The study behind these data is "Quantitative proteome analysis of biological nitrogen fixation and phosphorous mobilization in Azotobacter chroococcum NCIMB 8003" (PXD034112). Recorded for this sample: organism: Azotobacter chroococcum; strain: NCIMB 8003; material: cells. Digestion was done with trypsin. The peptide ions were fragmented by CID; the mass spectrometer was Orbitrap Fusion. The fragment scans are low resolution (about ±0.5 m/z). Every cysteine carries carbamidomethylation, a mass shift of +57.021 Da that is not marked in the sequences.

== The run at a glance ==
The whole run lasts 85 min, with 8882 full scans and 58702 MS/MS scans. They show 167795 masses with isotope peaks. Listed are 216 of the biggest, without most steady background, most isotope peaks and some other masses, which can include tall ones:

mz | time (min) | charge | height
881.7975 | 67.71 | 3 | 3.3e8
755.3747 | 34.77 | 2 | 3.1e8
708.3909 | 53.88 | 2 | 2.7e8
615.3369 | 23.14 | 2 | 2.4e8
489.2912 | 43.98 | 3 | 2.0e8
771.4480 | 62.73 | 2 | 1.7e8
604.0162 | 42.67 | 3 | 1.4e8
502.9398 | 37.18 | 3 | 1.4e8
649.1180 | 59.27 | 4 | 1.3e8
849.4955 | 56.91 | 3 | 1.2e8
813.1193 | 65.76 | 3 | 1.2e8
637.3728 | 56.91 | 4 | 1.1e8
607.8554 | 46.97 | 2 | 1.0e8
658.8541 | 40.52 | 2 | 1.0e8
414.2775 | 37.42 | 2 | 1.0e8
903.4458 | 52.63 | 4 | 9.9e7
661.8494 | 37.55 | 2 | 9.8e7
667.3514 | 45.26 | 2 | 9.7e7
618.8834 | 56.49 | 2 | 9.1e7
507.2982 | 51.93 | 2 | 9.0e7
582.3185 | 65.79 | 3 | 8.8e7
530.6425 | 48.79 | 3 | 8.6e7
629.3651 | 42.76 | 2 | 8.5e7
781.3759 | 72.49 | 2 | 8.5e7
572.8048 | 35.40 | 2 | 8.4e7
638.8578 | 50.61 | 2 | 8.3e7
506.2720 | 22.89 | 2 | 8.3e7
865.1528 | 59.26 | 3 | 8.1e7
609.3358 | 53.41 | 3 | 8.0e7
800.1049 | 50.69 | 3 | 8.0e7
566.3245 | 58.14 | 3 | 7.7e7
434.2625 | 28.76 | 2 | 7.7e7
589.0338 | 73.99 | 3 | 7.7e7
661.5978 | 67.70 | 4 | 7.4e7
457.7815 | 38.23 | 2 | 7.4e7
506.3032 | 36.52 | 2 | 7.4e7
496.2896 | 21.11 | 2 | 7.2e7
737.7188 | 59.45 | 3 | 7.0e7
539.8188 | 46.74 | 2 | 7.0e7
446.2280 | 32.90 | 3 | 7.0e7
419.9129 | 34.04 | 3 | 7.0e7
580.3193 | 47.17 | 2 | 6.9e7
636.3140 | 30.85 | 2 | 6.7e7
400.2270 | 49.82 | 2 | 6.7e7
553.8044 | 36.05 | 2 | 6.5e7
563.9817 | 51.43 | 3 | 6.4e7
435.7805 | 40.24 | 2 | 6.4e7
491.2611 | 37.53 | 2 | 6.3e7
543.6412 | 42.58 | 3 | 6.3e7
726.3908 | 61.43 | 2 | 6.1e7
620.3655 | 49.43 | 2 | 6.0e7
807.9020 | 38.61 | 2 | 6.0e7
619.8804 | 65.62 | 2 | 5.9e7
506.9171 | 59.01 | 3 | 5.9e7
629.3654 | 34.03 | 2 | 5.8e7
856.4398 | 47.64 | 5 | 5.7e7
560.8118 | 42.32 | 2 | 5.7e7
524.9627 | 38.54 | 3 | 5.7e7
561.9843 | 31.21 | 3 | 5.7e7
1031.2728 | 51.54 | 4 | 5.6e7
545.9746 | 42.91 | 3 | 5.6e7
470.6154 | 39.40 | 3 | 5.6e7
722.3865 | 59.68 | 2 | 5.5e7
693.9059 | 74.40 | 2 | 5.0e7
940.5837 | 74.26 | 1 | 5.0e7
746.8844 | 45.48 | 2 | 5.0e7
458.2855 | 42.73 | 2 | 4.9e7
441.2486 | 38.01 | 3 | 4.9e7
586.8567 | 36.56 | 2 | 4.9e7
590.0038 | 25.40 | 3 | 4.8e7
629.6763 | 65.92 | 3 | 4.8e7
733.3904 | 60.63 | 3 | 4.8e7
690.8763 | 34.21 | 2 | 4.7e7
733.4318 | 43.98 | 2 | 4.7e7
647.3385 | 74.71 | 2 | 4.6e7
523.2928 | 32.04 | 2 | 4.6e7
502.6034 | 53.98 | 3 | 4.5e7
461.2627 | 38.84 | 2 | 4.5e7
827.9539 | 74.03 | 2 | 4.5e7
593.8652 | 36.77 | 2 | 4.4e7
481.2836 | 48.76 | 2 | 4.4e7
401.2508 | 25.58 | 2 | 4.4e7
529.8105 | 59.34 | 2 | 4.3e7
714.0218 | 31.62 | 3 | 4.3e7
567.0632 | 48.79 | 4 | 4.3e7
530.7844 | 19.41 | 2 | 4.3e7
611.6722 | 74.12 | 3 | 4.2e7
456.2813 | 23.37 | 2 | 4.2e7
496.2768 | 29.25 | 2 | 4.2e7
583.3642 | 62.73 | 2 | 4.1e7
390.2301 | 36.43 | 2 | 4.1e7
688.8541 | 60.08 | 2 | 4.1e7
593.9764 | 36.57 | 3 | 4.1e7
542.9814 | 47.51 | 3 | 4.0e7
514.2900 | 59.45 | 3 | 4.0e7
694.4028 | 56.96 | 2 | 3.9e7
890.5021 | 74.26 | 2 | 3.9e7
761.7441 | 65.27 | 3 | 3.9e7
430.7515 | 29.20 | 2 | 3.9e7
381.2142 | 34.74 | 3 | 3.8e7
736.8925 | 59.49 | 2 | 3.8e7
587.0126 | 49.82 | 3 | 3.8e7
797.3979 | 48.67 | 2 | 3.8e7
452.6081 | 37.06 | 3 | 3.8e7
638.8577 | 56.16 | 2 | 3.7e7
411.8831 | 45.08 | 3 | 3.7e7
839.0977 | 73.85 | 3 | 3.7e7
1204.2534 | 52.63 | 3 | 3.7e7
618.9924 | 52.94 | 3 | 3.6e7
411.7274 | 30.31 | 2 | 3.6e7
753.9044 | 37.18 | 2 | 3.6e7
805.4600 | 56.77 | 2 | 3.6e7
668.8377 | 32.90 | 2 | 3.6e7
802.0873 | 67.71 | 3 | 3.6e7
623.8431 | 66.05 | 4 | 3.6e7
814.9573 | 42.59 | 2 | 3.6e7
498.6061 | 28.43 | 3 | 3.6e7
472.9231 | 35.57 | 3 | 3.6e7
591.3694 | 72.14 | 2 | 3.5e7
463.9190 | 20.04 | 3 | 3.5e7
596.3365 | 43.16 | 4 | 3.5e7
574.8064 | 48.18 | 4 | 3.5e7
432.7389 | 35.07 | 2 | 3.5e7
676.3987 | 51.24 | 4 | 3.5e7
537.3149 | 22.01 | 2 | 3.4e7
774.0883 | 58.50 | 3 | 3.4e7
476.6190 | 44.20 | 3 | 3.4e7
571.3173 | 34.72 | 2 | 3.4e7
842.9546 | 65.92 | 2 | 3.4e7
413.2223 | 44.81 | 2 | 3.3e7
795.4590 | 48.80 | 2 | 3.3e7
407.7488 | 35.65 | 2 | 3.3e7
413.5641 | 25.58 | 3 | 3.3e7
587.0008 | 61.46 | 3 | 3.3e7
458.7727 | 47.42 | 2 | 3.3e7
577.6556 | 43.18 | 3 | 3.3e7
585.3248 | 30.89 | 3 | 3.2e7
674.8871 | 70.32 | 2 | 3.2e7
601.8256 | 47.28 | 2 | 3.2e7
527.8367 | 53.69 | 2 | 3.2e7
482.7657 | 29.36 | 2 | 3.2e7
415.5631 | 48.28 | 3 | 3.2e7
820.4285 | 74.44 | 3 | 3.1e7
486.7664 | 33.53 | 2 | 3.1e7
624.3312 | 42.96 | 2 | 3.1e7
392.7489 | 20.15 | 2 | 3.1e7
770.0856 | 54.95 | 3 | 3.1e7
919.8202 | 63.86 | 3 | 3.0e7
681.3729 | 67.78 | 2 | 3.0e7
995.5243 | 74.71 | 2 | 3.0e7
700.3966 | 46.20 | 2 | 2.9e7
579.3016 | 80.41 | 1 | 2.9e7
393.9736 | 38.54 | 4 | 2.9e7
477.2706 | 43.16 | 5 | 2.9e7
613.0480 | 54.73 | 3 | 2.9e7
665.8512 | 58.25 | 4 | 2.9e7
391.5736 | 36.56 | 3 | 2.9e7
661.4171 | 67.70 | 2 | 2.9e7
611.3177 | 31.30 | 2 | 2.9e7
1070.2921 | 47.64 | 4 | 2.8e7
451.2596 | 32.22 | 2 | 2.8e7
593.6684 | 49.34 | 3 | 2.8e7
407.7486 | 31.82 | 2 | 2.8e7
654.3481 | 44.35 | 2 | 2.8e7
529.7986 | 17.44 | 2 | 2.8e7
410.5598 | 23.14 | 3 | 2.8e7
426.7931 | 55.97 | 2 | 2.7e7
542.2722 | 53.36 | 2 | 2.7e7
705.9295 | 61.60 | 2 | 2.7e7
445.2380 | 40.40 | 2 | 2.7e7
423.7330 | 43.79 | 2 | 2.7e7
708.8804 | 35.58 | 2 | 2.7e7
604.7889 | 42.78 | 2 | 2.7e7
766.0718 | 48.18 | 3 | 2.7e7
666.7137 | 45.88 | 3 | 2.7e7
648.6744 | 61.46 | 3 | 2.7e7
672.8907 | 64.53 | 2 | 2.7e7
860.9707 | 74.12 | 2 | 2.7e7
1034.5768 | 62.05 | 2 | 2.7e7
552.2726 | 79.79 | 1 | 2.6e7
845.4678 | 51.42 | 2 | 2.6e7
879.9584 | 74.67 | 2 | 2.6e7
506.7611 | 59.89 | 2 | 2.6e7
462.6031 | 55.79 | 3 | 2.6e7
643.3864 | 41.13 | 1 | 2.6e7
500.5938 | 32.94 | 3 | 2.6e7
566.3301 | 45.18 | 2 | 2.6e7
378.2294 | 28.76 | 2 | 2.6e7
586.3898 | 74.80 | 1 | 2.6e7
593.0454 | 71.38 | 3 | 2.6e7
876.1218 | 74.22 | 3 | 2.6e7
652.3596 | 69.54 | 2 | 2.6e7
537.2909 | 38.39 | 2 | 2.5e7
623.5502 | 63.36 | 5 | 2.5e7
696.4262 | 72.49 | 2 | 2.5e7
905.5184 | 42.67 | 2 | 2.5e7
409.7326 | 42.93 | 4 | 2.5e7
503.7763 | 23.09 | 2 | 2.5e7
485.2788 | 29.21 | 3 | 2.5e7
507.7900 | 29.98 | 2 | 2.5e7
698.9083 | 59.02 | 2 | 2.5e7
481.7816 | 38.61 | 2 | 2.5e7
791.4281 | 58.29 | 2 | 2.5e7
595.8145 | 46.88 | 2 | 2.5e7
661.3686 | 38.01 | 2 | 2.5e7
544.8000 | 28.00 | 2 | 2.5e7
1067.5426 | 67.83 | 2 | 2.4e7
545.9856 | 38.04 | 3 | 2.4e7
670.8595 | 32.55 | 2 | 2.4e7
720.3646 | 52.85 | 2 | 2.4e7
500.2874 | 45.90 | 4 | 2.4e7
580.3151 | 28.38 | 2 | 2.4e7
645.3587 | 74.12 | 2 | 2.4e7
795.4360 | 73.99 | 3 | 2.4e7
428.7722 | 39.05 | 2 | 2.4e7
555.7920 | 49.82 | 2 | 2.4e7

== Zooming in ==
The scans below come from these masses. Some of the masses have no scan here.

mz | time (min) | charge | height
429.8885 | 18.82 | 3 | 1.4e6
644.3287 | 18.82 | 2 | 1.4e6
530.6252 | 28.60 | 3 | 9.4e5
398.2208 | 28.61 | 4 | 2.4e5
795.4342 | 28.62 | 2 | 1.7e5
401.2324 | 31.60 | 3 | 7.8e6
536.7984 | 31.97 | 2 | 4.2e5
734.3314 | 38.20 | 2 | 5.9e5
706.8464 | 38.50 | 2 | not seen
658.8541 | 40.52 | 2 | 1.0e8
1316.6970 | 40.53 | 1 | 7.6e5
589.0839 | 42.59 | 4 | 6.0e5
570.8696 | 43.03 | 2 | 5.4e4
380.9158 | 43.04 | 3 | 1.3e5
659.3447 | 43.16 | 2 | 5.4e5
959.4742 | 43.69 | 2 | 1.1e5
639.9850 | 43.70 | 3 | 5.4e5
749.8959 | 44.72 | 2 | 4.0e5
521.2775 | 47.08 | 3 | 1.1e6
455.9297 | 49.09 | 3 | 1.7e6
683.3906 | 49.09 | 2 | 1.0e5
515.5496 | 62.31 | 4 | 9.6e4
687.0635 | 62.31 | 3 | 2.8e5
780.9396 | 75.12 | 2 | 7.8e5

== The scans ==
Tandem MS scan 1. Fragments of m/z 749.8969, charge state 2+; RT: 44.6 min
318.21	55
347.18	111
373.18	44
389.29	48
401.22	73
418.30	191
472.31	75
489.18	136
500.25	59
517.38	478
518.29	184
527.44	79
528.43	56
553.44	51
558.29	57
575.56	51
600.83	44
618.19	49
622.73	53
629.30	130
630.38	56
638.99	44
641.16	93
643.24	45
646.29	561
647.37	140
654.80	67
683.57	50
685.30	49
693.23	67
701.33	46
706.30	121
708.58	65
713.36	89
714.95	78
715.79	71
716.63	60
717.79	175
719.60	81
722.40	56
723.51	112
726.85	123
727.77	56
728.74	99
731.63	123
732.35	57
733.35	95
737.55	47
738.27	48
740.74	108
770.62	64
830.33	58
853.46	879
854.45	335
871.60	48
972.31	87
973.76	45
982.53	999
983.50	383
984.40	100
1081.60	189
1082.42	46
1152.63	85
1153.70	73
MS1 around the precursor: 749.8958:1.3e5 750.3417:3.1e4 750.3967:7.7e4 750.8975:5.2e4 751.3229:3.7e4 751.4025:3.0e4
Interpretation: FAQAVEPDNPAIAR
Probability: 90%
Labelled peaks:
| m/z | ion |
|---|---|
| 527.44 | y5 |
| 853.46 | y8 |
| 982.53 | y9 |
| 1081.60 | y10 |
| 1152.63 | y11 |
| 347.18 | b3 |
| 418.30 | b4 |
| 517.38 | b5 |
| 646.29 | b6 |
| 972.31 | b9 |
| 401.22 | b4-NH3 |
| 500.25 | b5-NH3 |
| 629.30 | b6-NH3 |
| 740.74 | precursor-H2O^2 |
| 518.29 | b5 iso1 |
| 630.38 | b6-NH3 iso1 |
| 647.37 | b6 iso1 |
| 854.45 | y8 iso1 |
| 983.50 | y9 iso1 |
| 1082.42 | y10 iso1 |
| 1153.70 | y11 iso1 |

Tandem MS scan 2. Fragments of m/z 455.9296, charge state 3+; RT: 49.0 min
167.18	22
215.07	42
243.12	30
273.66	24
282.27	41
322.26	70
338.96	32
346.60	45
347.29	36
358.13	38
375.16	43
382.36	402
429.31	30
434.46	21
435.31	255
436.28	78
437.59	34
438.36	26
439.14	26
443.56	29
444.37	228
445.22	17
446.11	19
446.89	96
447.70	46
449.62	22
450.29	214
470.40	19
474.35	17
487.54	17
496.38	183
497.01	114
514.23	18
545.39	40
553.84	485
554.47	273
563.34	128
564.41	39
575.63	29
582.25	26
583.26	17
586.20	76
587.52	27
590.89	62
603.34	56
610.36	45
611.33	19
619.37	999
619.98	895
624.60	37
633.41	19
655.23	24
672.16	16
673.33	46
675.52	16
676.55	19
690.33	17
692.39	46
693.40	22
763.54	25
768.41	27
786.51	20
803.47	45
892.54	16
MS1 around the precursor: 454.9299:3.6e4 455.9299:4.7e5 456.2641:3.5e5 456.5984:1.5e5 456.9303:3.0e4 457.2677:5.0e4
Interpretation: KMDVESLKLFR
Probability: 99%
Labelled peaks:
| m/z | ion |
|---|---|
| 322.26 | y2 |
| 435.31 | y3 |
| 563.34 | y4 |
| 282.27 | y4^2 |
| 338.96 | y5^2 |
| 763.54 | y6 |
| 382.36 | y6^2 |
| 892.54 | y7 |
| 446.89 | y7^2 |
| 496.38 | y8^2 |
| 553.84 | y9^2 |
| 619.37 | y10^2 |
| 375.16 | b3 |
| 603.34 | b5 |
| 690.33 | b6 |
| 803.47 | b7 |
| 243.12 | b2-NH3 |
| 673.33 | b6-NH3 |
| 347.29 | a3 |
| 450.29 | precursor-H2O^3 |
| 436.28 | y3 iso1 |
| 564.41 | y4 iso1 |

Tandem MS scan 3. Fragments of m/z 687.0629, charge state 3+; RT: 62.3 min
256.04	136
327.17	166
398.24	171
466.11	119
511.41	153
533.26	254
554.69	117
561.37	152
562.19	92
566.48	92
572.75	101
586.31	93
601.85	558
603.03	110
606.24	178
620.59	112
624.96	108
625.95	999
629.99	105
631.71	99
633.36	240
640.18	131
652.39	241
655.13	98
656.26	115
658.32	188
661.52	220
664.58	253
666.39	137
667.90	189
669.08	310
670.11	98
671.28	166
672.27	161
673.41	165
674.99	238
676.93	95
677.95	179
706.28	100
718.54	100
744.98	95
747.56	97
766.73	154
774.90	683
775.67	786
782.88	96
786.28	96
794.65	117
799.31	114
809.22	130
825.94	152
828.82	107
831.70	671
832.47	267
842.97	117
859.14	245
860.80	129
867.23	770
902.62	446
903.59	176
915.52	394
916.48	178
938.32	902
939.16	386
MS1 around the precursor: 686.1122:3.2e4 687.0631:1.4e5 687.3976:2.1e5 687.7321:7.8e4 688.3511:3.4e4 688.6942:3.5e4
Interpretation: ALAAALGQIEKQFGKGAVMR
Probability: 90%
Labelled peaks:
| m/z | ion |
|---|---|
| 533.26 | y5 |
| 661.52 | y6 |
| 718.54 | y7 |
| 561.37 | y10^2 |
| 774.90 | y14^2 |
| 831.70 | y15^2 |
| 867.23 | y16^2 |
| 902.62 | y17^2 |
| 256.04 | b3 |
| 327.17 | b4 |
| 398.24 | b5 |
| 511.41 | b6 |
| 671.28 | b13^2 |
| 625.95 | y11^2 or y18^3 |
| 938.32 | y18^2 or b10 |

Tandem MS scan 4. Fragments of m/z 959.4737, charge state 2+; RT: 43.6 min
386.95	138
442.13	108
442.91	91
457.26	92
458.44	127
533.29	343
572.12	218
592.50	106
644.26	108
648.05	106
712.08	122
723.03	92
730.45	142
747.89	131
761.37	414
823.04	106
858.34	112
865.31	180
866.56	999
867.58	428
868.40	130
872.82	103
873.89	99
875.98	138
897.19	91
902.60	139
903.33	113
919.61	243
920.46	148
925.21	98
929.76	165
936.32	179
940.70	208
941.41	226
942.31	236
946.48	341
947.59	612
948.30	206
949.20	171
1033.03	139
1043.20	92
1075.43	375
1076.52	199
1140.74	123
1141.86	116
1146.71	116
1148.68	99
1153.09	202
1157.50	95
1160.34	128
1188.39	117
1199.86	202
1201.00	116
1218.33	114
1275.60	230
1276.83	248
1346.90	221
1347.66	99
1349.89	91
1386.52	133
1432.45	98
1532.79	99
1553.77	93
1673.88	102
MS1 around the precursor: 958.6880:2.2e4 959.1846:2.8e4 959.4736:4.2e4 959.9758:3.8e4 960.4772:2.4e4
Interpretation: ADAQADASLKADLDASEAR
Probability: 99%
Labelled peaks:
| m/z | ion |
|---|---|
| 533.29 | y5 |
| 761.37 | y7 |
| 947.59 | y9 |
| 1075.43 | y10 |
| 1188.39 | y11 |
| 1275.60 | y12 |
| 1346.90 | y13 |
| 1532.79 | y15 |
| 866.56 | y17^2 |
| 457.26 | b5 |
| 572.12 | b6 |
| 730.45 | b8 |
| 1157.50 | b12 |
| 858.34 | y8-H2O |
| 1076.52 | y10 iso1 |

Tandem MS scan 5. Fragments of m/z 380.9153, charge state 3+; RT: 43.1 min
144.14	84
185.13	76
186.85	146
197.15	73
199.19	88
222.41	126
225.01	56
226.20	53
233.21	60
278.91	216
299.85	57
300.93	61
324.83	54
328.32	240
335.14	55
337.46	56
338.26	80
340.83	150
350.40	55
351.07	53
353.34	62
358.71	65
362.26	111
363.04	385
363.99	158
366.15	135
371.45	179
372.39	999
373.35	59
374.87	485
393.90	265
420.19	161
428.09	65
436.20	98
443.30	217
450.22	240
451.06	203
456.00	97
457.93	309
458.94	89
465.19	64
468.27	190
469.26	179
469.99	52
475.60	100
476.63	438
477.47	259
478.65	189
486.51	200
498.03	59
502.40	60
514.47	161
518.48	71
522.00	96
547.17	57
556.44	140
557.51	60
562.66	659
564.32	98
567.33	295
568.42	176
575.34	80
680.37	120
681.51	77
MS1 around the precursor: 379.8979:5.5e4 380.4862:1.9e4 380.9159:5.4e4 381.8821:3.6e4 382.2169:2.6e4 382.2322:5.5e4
Interpretation: QLIMVIAPKK
Probability: 95%
Labelled peaks:
| m/z | ion |
|---|---|
| 372.39 | y3 |
| 443.30 | y4 |
| 222.41 | y4^2 |
| 556.44 | y5 |
| 278.91 | y5^2 |
| 328.32 | y6^2 |
| 393.90 | y7^2 |
| 486.51 | b4 |
| 468.27 | b4-H2O |
| 374.87 | precursor-H2O^3 |
| 373.35 | y3 iso1 |
| 557.51 | y5 iso1 |

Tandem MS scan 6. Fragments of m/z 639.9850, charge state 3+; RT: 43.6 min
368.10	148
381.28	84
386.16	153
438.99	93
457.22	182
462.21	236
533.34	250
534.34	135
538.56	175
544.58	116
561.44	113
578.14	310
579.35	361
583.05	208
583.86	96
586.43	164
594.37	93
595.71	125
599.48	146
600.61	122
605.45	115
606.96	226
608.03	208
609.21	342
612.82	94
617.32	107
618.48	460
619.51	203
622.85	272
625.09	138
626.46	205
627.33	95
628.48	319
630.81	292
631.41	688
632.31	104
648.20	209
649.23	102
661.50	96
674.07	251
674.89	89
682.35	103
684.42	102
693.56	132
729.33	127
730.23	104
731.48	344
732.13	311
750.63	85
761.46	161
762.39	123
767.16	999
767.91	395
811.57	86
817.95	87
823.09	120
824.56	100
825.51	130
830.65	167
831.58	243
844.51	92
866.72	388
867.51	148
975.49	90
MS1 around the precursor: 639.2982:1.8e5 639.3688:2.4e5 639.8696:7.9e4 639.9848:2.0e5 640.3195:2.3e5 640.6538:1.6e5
Same neutral mass as scan 4, at another charge and at about the same time. The peaks in common include scan 4's b5, y5, y7 and y17^2.
Interpretation: ADAQADASLKADLDASEAR
Probability: 99%
Labelled peaks:
| m/z | ion |
|---|---|
| 462.21 | y4 |
| 533.34 | y5 |
| 648.20 | y6 |
| 761.46 | y7 |
| 538.56 | y10^2 |
| 674.07 | y13^2 |
| 731.48 | y14^2 |
| 767.16 | y15^2 |
| 866.72 | y17^2 |
| 578.14 | y17^3 |
| 386.16 | b4 |
| 457.22 | b5 |
| 579.35 | b12^2 |
| 693.56 | b14^2 |
| 649.23 | y6 iso1 |

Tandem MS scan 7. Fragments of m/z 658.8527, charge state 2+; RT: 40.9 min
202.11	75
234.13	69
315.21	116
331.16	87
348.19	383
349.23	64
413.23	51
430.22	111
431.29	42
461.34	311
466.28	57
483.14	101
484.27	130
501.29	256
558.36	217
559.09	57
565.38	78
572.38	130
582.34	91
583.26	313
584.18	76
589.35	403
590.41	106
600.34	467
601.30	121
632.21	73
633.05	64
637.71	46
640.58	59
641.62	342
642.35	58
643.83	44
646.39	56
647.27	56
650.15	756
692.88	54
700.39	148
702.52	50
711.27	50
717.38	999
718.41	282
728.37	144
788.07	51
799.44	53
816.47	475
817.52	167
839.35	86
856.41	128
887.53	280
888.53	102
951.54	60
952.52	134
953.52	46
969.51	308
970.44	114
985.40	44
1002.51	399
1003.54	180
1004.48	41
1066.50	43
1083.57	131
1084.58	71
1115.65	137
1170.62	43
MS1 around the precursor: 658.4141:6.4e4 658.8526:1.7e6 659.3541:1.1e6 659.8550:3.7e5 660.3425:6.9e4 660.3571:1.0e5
Interpretation: SNLDAVQQLNSK
Probability: 99%
Labelled peaks:
| m/z | ion |
|---|---|
| 234.13 | y2 |
| 348.19 | y3 |
| 461.34 | y4 |
| 589.35 | y5 |
| 717.38 | y6 |
| 816.47 | y7 |
| 887.53 | y8 |
| 1002.51 | y9 |
| 1115.65 | y10 |
| 558.36 | y10^2 |
| 202.11 | b2 |
| 315.21 | b3 |
| 430.22 | b4 |
| 501.29 | b5 |
| 600.34 | b6 |
| 728.37 | b7 |
| 856.41 | b8 |
| 969.51 | b9 |
| 1083.57 | b10 |
| 1170.62 | b11 |
| 331.16 | y3-NH3 |
| 799.44 | y7-NH3 |
| 413.23 | b4-NH3 |
| 483.14 | b5-H2O |
| 484.27 | b5-NH3 |
| 582.34 | b6-H2O |
| 583.26 | b6-NH3 |
| 711.27 | b7-NH3 |
| 839.35 | b8-NH3 |
| 951.54 | b9-H2O |
| 952.52 | b9-NH3 |
| 1066.50 | b10-NH3 |
| 572.38 | y5-NH3 or a6 |
| 700.39 | y6-NH3 or a7 |
| 650.15 | precursor-H2O^2 |
| 431.29 | b4 iso1 |
| 584.18 | b6-NH3 iso1 |
| 590.41 | y5 iso1 |
| 601.30 | b6 iso1 |
| 718.41 | y6 iso1 |
| 817.52 | y7 iso1 |
| 888.53 | y8 iso1 |
| 953.52 | b9-NH3 iso1 |
| 970.44 | b9 iso1 |
| 1003.54 | y9 iso1 |
| 1084.58 | b10 iso1 |

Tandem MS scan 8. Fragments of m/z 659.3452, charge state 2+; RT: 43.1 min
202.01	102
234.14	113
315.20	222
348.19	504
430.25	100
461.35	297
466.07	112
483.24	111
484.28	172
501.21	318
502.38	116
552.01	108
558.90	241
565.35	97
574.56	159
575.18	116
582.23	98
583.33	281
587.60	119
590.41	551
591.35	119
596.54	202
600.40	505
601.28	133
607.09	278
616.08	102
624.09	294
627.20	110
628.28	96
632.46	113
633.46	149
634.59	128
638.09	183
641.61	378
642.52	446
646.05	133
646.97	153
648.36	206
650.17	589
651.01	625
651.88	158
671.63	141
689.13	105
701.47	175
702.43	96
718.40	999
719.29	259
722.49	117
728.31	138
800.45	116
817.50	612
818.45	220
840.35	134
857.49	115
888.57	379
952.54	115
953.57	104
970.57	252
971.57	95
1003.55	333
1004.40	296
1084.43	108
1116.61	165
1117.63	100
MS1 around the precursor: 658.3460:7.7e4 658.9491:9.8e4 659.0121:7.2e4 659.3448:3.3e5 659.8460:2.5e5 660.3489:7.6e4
Against scan 7, the neutral mass is about 0.98 Da heavier. Recurring here: that scan's b3, b4, b5, b6, b7, y2, y3 and y4.
Interpretation: SNLDAVQQ[+0.9840]LNSK
Probability: 99%
Labelled peaks:
| m/z | ion |
|---|---|
| 234.14 | y2 |
| 348.19 | y3 |
| 461.35 | y4 |
| 590.41 | y5 |
| 718.40 | y6 |
| 817.50 | y7 |
| 888.57 | y8 |
| 1003.55 | y9 |
| 1116.61 | y10 |
| 558.90 | y10^2 |
| 616.08 | y11^2 |
| 202.01 | b2 |
| 315.20 | b3 |
| 430.25 | b4 |
| 501.21 | b5 |
| 600.40 | b6 |
| 728.31 | b7 |
| 857.49 | b8 |
| 970.57 | b9 |
| 800.45 | y7-NH3 |
| 483.24 | b5-H2O |
| 484.28 | b5-NH3 |
| 583.33 | b6-NH3 |
| 840.35 | b8-NH3 |
| 952.54 | b9-H2O |
| 650.17 | precursor-H2O^2 |
| 502.38 | b5 iso1 |
| 591.35 | y5 iso1 |
| 601.28 | b6 iso1 |
| 719.29 | y6 iso1 |
| 818.45 | y7 iso1 |
| 971.57 | b9 iso1 |
| 1117.63 | y10 iso1 |

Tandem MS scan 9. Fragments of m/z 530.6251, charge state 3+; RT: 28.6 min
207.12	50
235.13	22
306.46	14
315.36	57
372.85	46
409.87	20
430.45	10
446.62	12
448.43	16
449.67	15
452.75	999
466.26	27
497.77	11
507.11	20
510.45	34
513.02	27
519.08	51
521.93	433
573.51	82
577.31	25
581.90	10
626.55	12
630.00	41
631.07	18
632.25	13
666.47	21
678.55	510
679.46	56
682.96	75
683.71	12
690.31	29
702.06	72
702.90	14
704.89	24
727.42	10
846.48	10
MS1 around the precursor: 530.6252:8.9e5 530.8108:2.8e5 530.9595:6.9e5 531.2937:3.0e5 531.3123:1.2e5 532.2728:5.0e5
Interpretation: AYPLASKDDQGRLR
Probability: 90%
Labelled peaks:
| m/z | ion |
|---|---|
| 315.36 | y5^2 |
| 372.85 | y6^2 |
| 573.51 | y10^2 |
| 630.00 | y11^2 |
| 678.55 | y12^2 |
| 452.75 | y12^3 |
| 507.11 | y13^3 |
| 235.13 | b2 |
| 846.48 | b8 |
| 207.12 | a2 |

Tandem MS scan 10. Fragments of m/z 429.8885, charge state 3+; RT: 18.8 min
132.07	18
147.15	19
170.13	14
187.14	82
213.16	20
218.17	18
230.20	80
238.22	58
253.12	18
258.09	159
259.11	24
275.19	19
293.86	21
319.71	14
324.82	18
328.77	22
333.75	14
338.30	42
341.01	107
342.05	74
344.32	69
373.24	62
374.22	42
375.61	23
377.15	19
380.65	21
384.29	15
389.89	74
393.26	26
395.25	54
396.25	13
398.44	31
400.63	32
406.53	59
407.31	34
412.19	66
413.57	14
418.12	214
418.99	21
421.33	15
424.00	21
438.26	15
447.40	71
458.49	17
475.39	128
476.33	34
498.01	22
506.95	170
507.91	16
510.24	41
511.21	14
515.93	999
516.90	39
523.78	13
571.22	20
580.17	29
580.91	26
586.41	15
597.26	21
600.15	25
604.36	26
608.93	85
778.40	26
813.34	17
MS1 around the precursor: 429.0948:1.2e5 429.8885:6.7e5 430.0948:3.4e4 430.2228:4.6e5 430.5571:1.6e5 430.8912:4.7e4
Interpretation: AWHDSSETVKK
Probability: 99%
Labelled peaks:
| m/z | ion |
|---|---|
| 475.39 | y4 |
| 238.22 | y4^2 |
| 604.36 | y5 |
| 778.40 | y7 |
| 389.89 | y7^2 |
| 447.40 | y8^2 |
| 515.93 | y9^2 |
| 608.93 | y10^2 |
| 258.09 | b2 |
| 395.25 | b3 |
| 510.24 | b4 |
| 597.26 | b5 |
| 813.34 | b7 |
| 506.95 | y9-H2O^2 |
| 230.20 | a2 |
| 396.25 | b3 iso1 |
| 476.33 | y4 iso1 |
| 511.21 | b4 iso1 |

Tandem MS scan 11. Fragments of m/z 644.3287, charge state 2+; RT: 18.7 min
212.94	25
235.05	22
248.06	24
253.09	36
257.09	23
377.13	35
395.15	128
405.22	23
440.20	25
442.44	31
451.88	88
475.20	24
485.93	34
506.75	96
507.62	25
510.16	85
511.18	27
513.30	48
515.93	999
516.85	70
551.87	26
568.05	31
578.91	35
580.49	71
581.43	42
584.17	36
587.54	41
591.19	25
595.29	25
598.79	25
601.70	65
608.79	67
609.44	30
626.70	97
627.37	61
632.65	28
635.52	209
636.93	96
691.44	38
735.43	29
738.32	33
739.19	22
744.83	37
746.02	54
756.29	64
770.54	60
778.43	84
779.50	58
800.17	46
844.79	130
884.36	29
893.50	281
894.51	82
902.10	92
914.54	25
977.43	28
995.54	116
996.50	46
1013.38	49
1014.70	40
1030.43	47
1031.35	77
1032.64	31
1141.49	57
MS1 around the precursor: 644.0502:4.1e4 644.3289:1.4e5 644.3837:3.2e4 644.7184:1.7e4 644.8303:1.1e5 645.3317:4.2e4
Same neutral mass as scan 10, in a different charge state and at about the same time. Shared peaks include scan 10's b3, b4, y4, y7, y9^2 and y10^2.
Interpretation: AWHDSSETVKK
Probability: 99%
Labelled peaks:
| m/z | ion |
|---|---|
| 475.20 | y4 |
| 691.44 | y6 |
| 778.43 | y7 |
| 893.50 | y8 |
| 1030.43 | y9 |
| 515.93 | y9^2 |
| 608.79 | y10^2 |
| 395.15 | b3 |
| 510.16 | b4 |
| 1013.38 | b9 |
| 1141.49 | b10 |
| 506.75 | y9-H2O^2 |
| 377.13 | b3-H2O |
| 995.54 | b9-H2O |
| 635.52 | precursor-H2O^2 |
| 511.18 | b4 iso1 |
| 894.51 | y8 iso1 |
| 996.50 | b9-H2O iso1 |

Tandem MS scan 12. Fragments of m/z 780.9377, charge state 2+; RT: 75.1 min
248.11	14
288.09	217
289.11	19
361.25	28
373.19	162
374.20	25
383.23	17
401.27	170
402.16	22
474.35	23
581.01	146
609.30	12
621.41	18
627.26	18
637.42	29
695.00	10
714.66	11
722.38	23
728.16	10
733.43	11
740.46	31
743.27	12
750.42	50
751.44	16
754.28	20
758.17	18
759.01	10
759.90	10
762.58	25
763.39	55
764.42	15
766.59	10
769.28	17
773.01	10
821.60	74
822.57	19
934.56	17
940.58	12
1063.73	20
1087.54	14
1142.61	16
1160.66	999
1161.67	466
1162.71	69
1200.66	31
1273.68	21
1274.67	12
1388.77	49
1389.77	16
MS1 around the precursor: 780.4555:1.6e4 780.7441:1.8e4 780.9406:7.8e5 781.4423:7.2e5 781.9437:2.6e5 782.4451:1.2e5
Interpretation: TADIPELAEFLLTK
Probability: 99%
Labelled peaks:
| m/z | ion |
|---|---|
| 361.25 | y3 |
| 474.35 | y4 |
| 621.41 | y5 |
| 750.42 | y6 |
| 821.60 | y7 |
| 1160.66 | y10 |
| 581.01 | y10^2 |
| 1273.68 | y11 |
| 637.42 | y11^2 |
| 1388.77 | y12 |
| 288.09 | b3 |
| 401.27 | b4 |
| 740.46 | b7 |
| 1087.54 | b10 |
| 1200.66 | b11 |
| 722.38 | b7-H2O |
| 373.19 | a4 |
| 402.16 | b4 iso1 |
| 751.44 | y6 iso1 |
| 822.57 | y7 iso1 |
| 1161.67 | y10 iso1 |
| 1274.67 | y11 iso1 |
| 1389.77 | y12 iso1 |

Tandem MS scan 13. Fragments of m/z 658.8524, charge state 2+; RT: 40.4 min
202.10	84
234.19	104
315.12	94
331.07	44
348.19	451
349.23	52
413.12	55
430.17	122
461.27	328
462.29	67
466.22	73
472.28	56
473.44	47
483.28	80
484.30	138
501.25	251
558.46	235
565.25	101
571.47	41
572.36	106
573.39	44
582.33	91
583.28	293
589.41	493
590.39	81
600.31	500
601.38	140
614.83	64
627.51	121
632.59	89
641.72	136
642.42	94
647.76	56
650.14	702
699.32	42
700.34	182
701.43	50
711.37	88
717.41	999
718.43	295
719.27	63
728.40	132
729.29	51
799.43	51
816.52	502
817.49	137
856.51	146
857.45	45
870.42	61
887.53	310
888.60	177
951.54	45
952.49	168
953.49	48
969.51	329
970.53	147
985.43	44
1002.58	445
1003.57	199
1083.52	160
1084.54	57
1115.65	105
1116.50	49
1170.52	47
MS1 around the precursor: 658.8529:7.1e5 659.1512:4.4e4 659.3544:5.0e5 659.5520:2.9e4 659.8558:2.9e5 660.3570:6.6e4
The same precursor as scan 7. Recurring here: scan 7's y4, y5, y6, y7, y8, y9, y10 and y10^2.
Interpretation: SNLDAVQQLNSK
Probability: 99%
Labelled peaks:
| m/z | ion |
|---|---|
| 234.19 | y2 |
| 348.19 | y3 |
| 461.27 | y4 |
| 589.41 | y5 |
| 717.41 | y6 |
| 816.52 | y7 |
| 887.53 | y8 |
| 1002.58 | y9 |
| 1115.65 | y10 |
| 558.46 | y10^2 |
| 202.10 | b2 |
| 315.12 | b3 |
| 430.17 | b4 |
| 501.25 | b5 |
| 600.31 | b6 |
| 728.40 | b7 |
| 856.51 | b8 |
| 969.51 | b9 |
| 1083.52 | b10 |
| 1170.52 | b11 |
| 571.47 | y5-H2O |
| 699.32 | y6-H2O |
| 799.43 | y7-NH3 |
| 870.42 | y8-NH3 |
| 985.43 | y9-NH3 |
| 413.12 | b4-NH3 |
| 483.28 | b5-H2O |
| 484.30 | b5-NH3 |
| 582.33 | b6-H2O |
| 583.28 | b6-NH3 |
| 711.37 | b7-NH3 |
| 951.54 | b9-H2O |
| 952.49 | b9-NH3 |
| 572.36 | y5-NH3 or a6 |
| 700.34 | y6-NH3 or a7 |
| 650.14 | precursor-H2O^2 |
| 462.29 | y4 iso1 |
| 590.39 | y5 iso1 |
| 601.38 | b6 iso1 |
| 718.43 | y6 iso1 |
| 729.29 | b7 iso1 |
| 817.49 | y7 iso1 |
| 857.45 | b8 iso1 |
| 888.60 | y8 iso1 |
| 953.49 | b9-NH3 iso1 |
| 970.53 | b9 iso1 |
| 1003.57 | y9 iso1 |
| 1084.54 | b10 iso1 |
| 1116.50 | y10 iso1 |

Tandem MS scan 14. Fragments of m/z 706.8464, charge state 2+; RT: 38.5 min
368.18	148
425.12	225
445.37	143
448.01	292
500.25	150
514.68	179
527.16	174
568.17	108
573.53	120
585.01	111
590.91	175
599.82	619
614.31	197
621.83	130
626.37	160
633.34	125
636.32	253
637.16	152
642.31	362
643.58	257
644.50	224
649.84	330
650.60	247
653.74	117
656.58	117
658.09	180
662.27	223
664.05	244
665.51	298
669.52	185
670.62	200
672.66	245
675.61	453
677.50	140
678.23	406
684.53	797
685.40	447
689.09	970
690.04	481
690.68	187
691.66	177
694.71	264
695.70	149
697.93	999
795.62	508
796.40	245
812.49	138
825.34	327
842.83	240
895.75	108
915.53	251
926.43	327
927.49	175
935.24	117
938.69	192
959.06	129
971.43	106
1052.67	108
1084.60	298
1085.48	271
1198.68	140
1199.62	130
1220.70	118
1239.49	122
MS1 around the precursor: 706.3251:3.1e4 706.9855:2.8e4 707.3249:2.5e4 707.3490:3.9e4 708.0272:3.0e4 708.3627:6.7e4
Interpretation: LTNGTTFDSSVDR
Probability: 80%
Labelled peaks:
| m/z | ion |
|---|---|
| 678.23 | y6 |
| 825.34 | y7 |
| 926.43 | y8 |
| 1084.60 | y10 |
| 1198.68 | y11 |
| 599.82 | y11^2 |
| 368.18 | b4-H2O |
| 697.93 | precursor-H2O^2 |
| 927.49 | y8 iso1 |
| 1199.62 | y11 iso1 |

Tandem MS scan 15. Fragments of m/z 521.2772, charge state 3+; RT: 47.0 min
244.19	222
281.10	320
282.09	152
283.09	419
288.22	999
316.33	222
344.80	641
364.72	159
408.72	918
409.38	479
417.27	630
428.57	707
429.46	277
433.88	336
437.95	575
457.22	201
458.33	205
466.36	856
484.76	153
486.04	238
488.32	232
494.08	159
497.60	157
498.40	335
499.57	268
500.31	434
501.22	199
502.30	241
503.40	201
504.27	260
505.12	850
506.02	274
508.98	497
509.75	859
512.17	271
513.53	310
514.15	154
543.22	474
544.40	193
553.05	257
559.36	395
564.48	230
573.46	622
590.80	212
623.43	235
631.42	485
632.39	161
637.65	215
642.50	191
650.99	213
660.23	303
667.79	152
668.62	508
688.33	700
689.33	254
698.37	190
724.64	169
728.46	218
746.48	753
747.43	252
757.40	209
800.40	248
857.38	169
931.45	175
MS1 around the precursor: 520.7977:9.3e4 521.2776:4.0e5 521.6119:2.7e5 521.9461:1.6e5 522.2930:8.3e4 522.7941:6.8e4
Interpretation: SRPFAEQDLTELR
Probability: 99%
Labelled peaks:
| m/z | ion |
|---|---|
| 288.22 | y2 |
| 417.27 | y3 |
| 631.42 | y5 |
| 316.33 | y5^2 |
| 746.48 | y6 |
| 437.95 | y7^2 |
| 502.30 | y8^2 |
| 660.23 | y11^2 |
| 244.19 | b2 |
| 488.32 | b4 |
| 559.36 | b5 |
| 688.33 | b6 |
| 344.80 | b6^2 |
| 408.72 | b7^2 |
| 931.45 | b8 |
| 466.36 | b8^2 |
| 573.46 | b10^2 |
| 457.22 | b8-H2O^2 |
| 564.48 | b10-H2O^2 |
| 632.39 | y5 iso1 |
| 689.33 | b6 iso1 |
| 747.43 | y6 iso1 |

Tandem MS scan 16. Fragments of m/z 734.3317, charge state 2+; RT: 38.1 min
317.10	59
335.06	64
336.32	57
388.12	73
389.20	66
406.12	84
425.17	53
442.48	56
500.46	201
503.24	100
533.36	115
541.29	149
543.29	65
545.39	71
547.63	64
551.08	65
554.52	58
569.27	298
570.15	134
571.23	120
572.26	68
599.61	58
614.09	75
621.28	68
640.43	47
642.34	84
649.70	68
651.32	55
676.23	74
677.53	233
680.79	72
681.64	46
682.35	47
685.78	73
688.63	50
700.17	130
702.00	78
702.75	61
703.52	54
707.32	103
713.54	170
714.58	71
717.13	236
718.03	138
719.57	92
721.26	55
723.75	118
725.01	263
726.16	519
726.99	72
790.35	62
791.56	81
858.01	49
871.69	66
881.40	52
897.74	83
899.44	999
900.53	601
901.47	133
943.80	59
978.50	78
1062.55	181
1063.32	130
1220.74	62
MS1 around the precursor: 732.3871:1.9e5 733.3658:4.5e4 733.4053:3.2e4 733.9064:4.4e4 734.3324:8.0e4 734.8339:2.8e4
Interpretation: SCSAYPACAPEVR
Probability: 99%
Labelled peaks:
| m/z | ion |
|---|---|
| 500.46 | y4 |
| 899.44 | y8 |
| 1062.55 | y9 |
| 1220.74 | y11 |
| 335.06 | b3 |
| 406.12 | b4 |
| 569.27 | b5 |
| 881.40 | y8-H2O |
| 317.10 | b3-H2O |
| 388.12 | b4-H2O |
| 541.29 | a5 |
| 570.15 | b5 iso1 |
| 900.53 | y8 iso1 |

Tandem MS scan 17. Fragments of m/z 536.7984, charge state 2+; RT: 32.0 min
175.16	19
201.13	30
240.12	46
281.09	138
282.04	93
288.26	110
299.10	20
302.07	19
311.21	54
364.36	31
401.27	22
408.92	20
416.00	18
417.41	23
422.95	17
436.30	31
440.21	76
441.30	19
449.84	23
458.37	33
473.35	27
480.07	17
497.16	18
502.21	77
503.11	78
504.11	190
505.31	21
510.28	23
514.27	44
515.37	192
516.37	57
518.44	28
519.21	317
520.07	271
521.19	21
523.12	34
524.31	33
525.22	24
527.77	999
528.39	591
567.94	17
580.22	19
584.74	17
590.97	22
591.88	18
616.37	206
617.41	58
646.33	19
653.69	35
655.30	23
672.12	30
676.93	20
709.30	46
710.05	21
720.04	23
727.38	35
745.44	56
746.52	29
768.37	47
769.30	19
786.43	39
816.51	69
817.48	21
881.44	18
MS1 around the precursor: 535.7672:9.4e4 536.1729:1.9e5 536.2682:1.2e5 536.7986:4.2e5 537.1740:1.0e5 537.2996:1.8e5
Interpretation: QQAETGGILR
Probability: 99%
Labelled peaks:
| m/z | ion |
|---|---|
| 175.16 | y1 |
| 288.26 | y2 |
| 401.27 | y3 |
| 458.37 | y4 |
| 515.37 | y5 |
| 616.37 | y6 |
| 745.44 | y7 |
| 816.51 | y8 |
| 727.38 | y7-H2O |
| 240.12 | b2-NH3 |
| 311.21 | b3-NH3 |
| 440.21 | b4-NH3 |
| 655.30 | b7-NH3 |
| 768.37 | b8-NH3 |
| 527.77 | precursor-H2O^2 |
| 516.37 | y5 iso1 |
| 617.41 | y6 iso1 |
| 746.52 | y7 iso1 |
| 769.30 | b8-NH3 iso1 |
| 817.48 | y8 iso1 |

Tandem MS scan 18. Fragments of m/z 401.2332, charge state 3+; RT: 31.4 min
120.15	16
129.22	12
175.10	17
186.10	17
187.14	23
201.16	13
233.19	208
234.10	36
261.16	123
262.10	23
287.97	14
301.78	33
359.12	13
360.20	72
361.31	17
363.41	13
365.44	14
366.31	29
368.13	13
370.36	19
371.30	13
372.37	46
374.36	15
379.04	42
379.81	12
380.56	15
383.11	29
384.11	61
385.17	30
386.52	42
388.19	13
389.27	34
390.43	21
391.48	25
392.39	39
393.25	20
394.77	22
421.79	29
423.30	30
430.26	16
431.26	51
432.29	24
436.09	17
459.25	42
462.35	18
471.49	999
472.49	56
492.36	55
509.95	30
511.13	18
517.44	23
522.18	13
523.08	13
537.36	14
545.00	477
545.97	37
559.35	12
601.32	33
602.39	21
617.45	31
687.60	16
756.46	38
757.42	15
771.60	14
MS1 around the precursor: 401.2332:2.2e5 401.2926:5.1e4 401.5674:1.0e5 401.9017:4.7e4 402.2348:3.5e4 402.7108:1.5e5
Interpretation: LFGKPEVAGQR
Probability: 99%
Labelled peaks:
| m/z | ion |
|---|---|
| 360.20 | y3 |
| 431.26 | y4 |
| 756.46 | y7 |
| 471.49 | y9^2 |
| 545.00 | y10^2 |
| 261.16 | b2 |
| 421.79 | b8^2 |
| 233.19 | a2 |
| 361.31 | y3 iso1 |
| 757.42 | y7 iso1 |

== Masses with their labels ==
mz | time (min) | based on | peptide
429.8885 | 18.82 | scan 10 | AWHDSSETVKK
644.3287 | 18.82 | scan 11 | AWHDSSETVKK
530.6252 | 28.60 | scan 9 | AYPLASKDDQGRLR
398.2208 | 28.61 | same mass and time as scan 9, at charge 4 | AYPLASKDDQGRLR
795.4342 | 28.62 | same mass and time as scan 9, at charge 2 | AYPLASKDDQGRLR
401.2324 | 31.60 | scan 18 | LFGKPEVAGQR
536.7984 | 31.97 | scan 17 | QQAETGGILR
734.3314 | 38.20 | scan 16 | SCSAYPACAPEVR
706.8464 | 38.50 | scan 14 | LTNGTTFDSSVDR (uncertain)
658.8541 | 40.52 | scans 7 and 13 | SNLDAVQQLNSK
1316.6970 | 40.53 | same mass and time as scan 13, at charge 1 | SNLDAVQQLNSK
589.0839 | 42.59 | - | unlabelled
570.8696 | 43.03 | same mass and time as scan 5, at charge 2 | QLIMVIAPKK
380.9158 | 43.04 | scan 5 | QLIMVIAPKK
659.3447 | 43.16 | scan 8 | SNLDAVQQ[+0.9840]LNSK
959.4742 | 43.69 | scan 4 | ADAQADASLKADLDASEAR
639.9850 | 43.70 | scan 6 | ADAQADASLKADLDASEAR
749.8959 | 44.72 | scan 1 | FAQAVEPDNPAIAR
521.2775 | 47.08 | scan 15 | SRPFAEQDLTELR
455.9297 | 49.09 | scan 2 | KMDVESLKLFR
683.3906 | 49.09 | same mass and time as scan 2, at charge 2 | KMDVESLKLFR
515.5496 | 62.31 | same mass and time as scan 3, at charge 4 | ALAAALGQIEKQFGKGAVMR
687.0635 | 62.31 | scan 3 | ALAAALGQIEKQFGKGAVMR
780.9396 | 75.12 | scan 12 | TADIPELAEFLLTK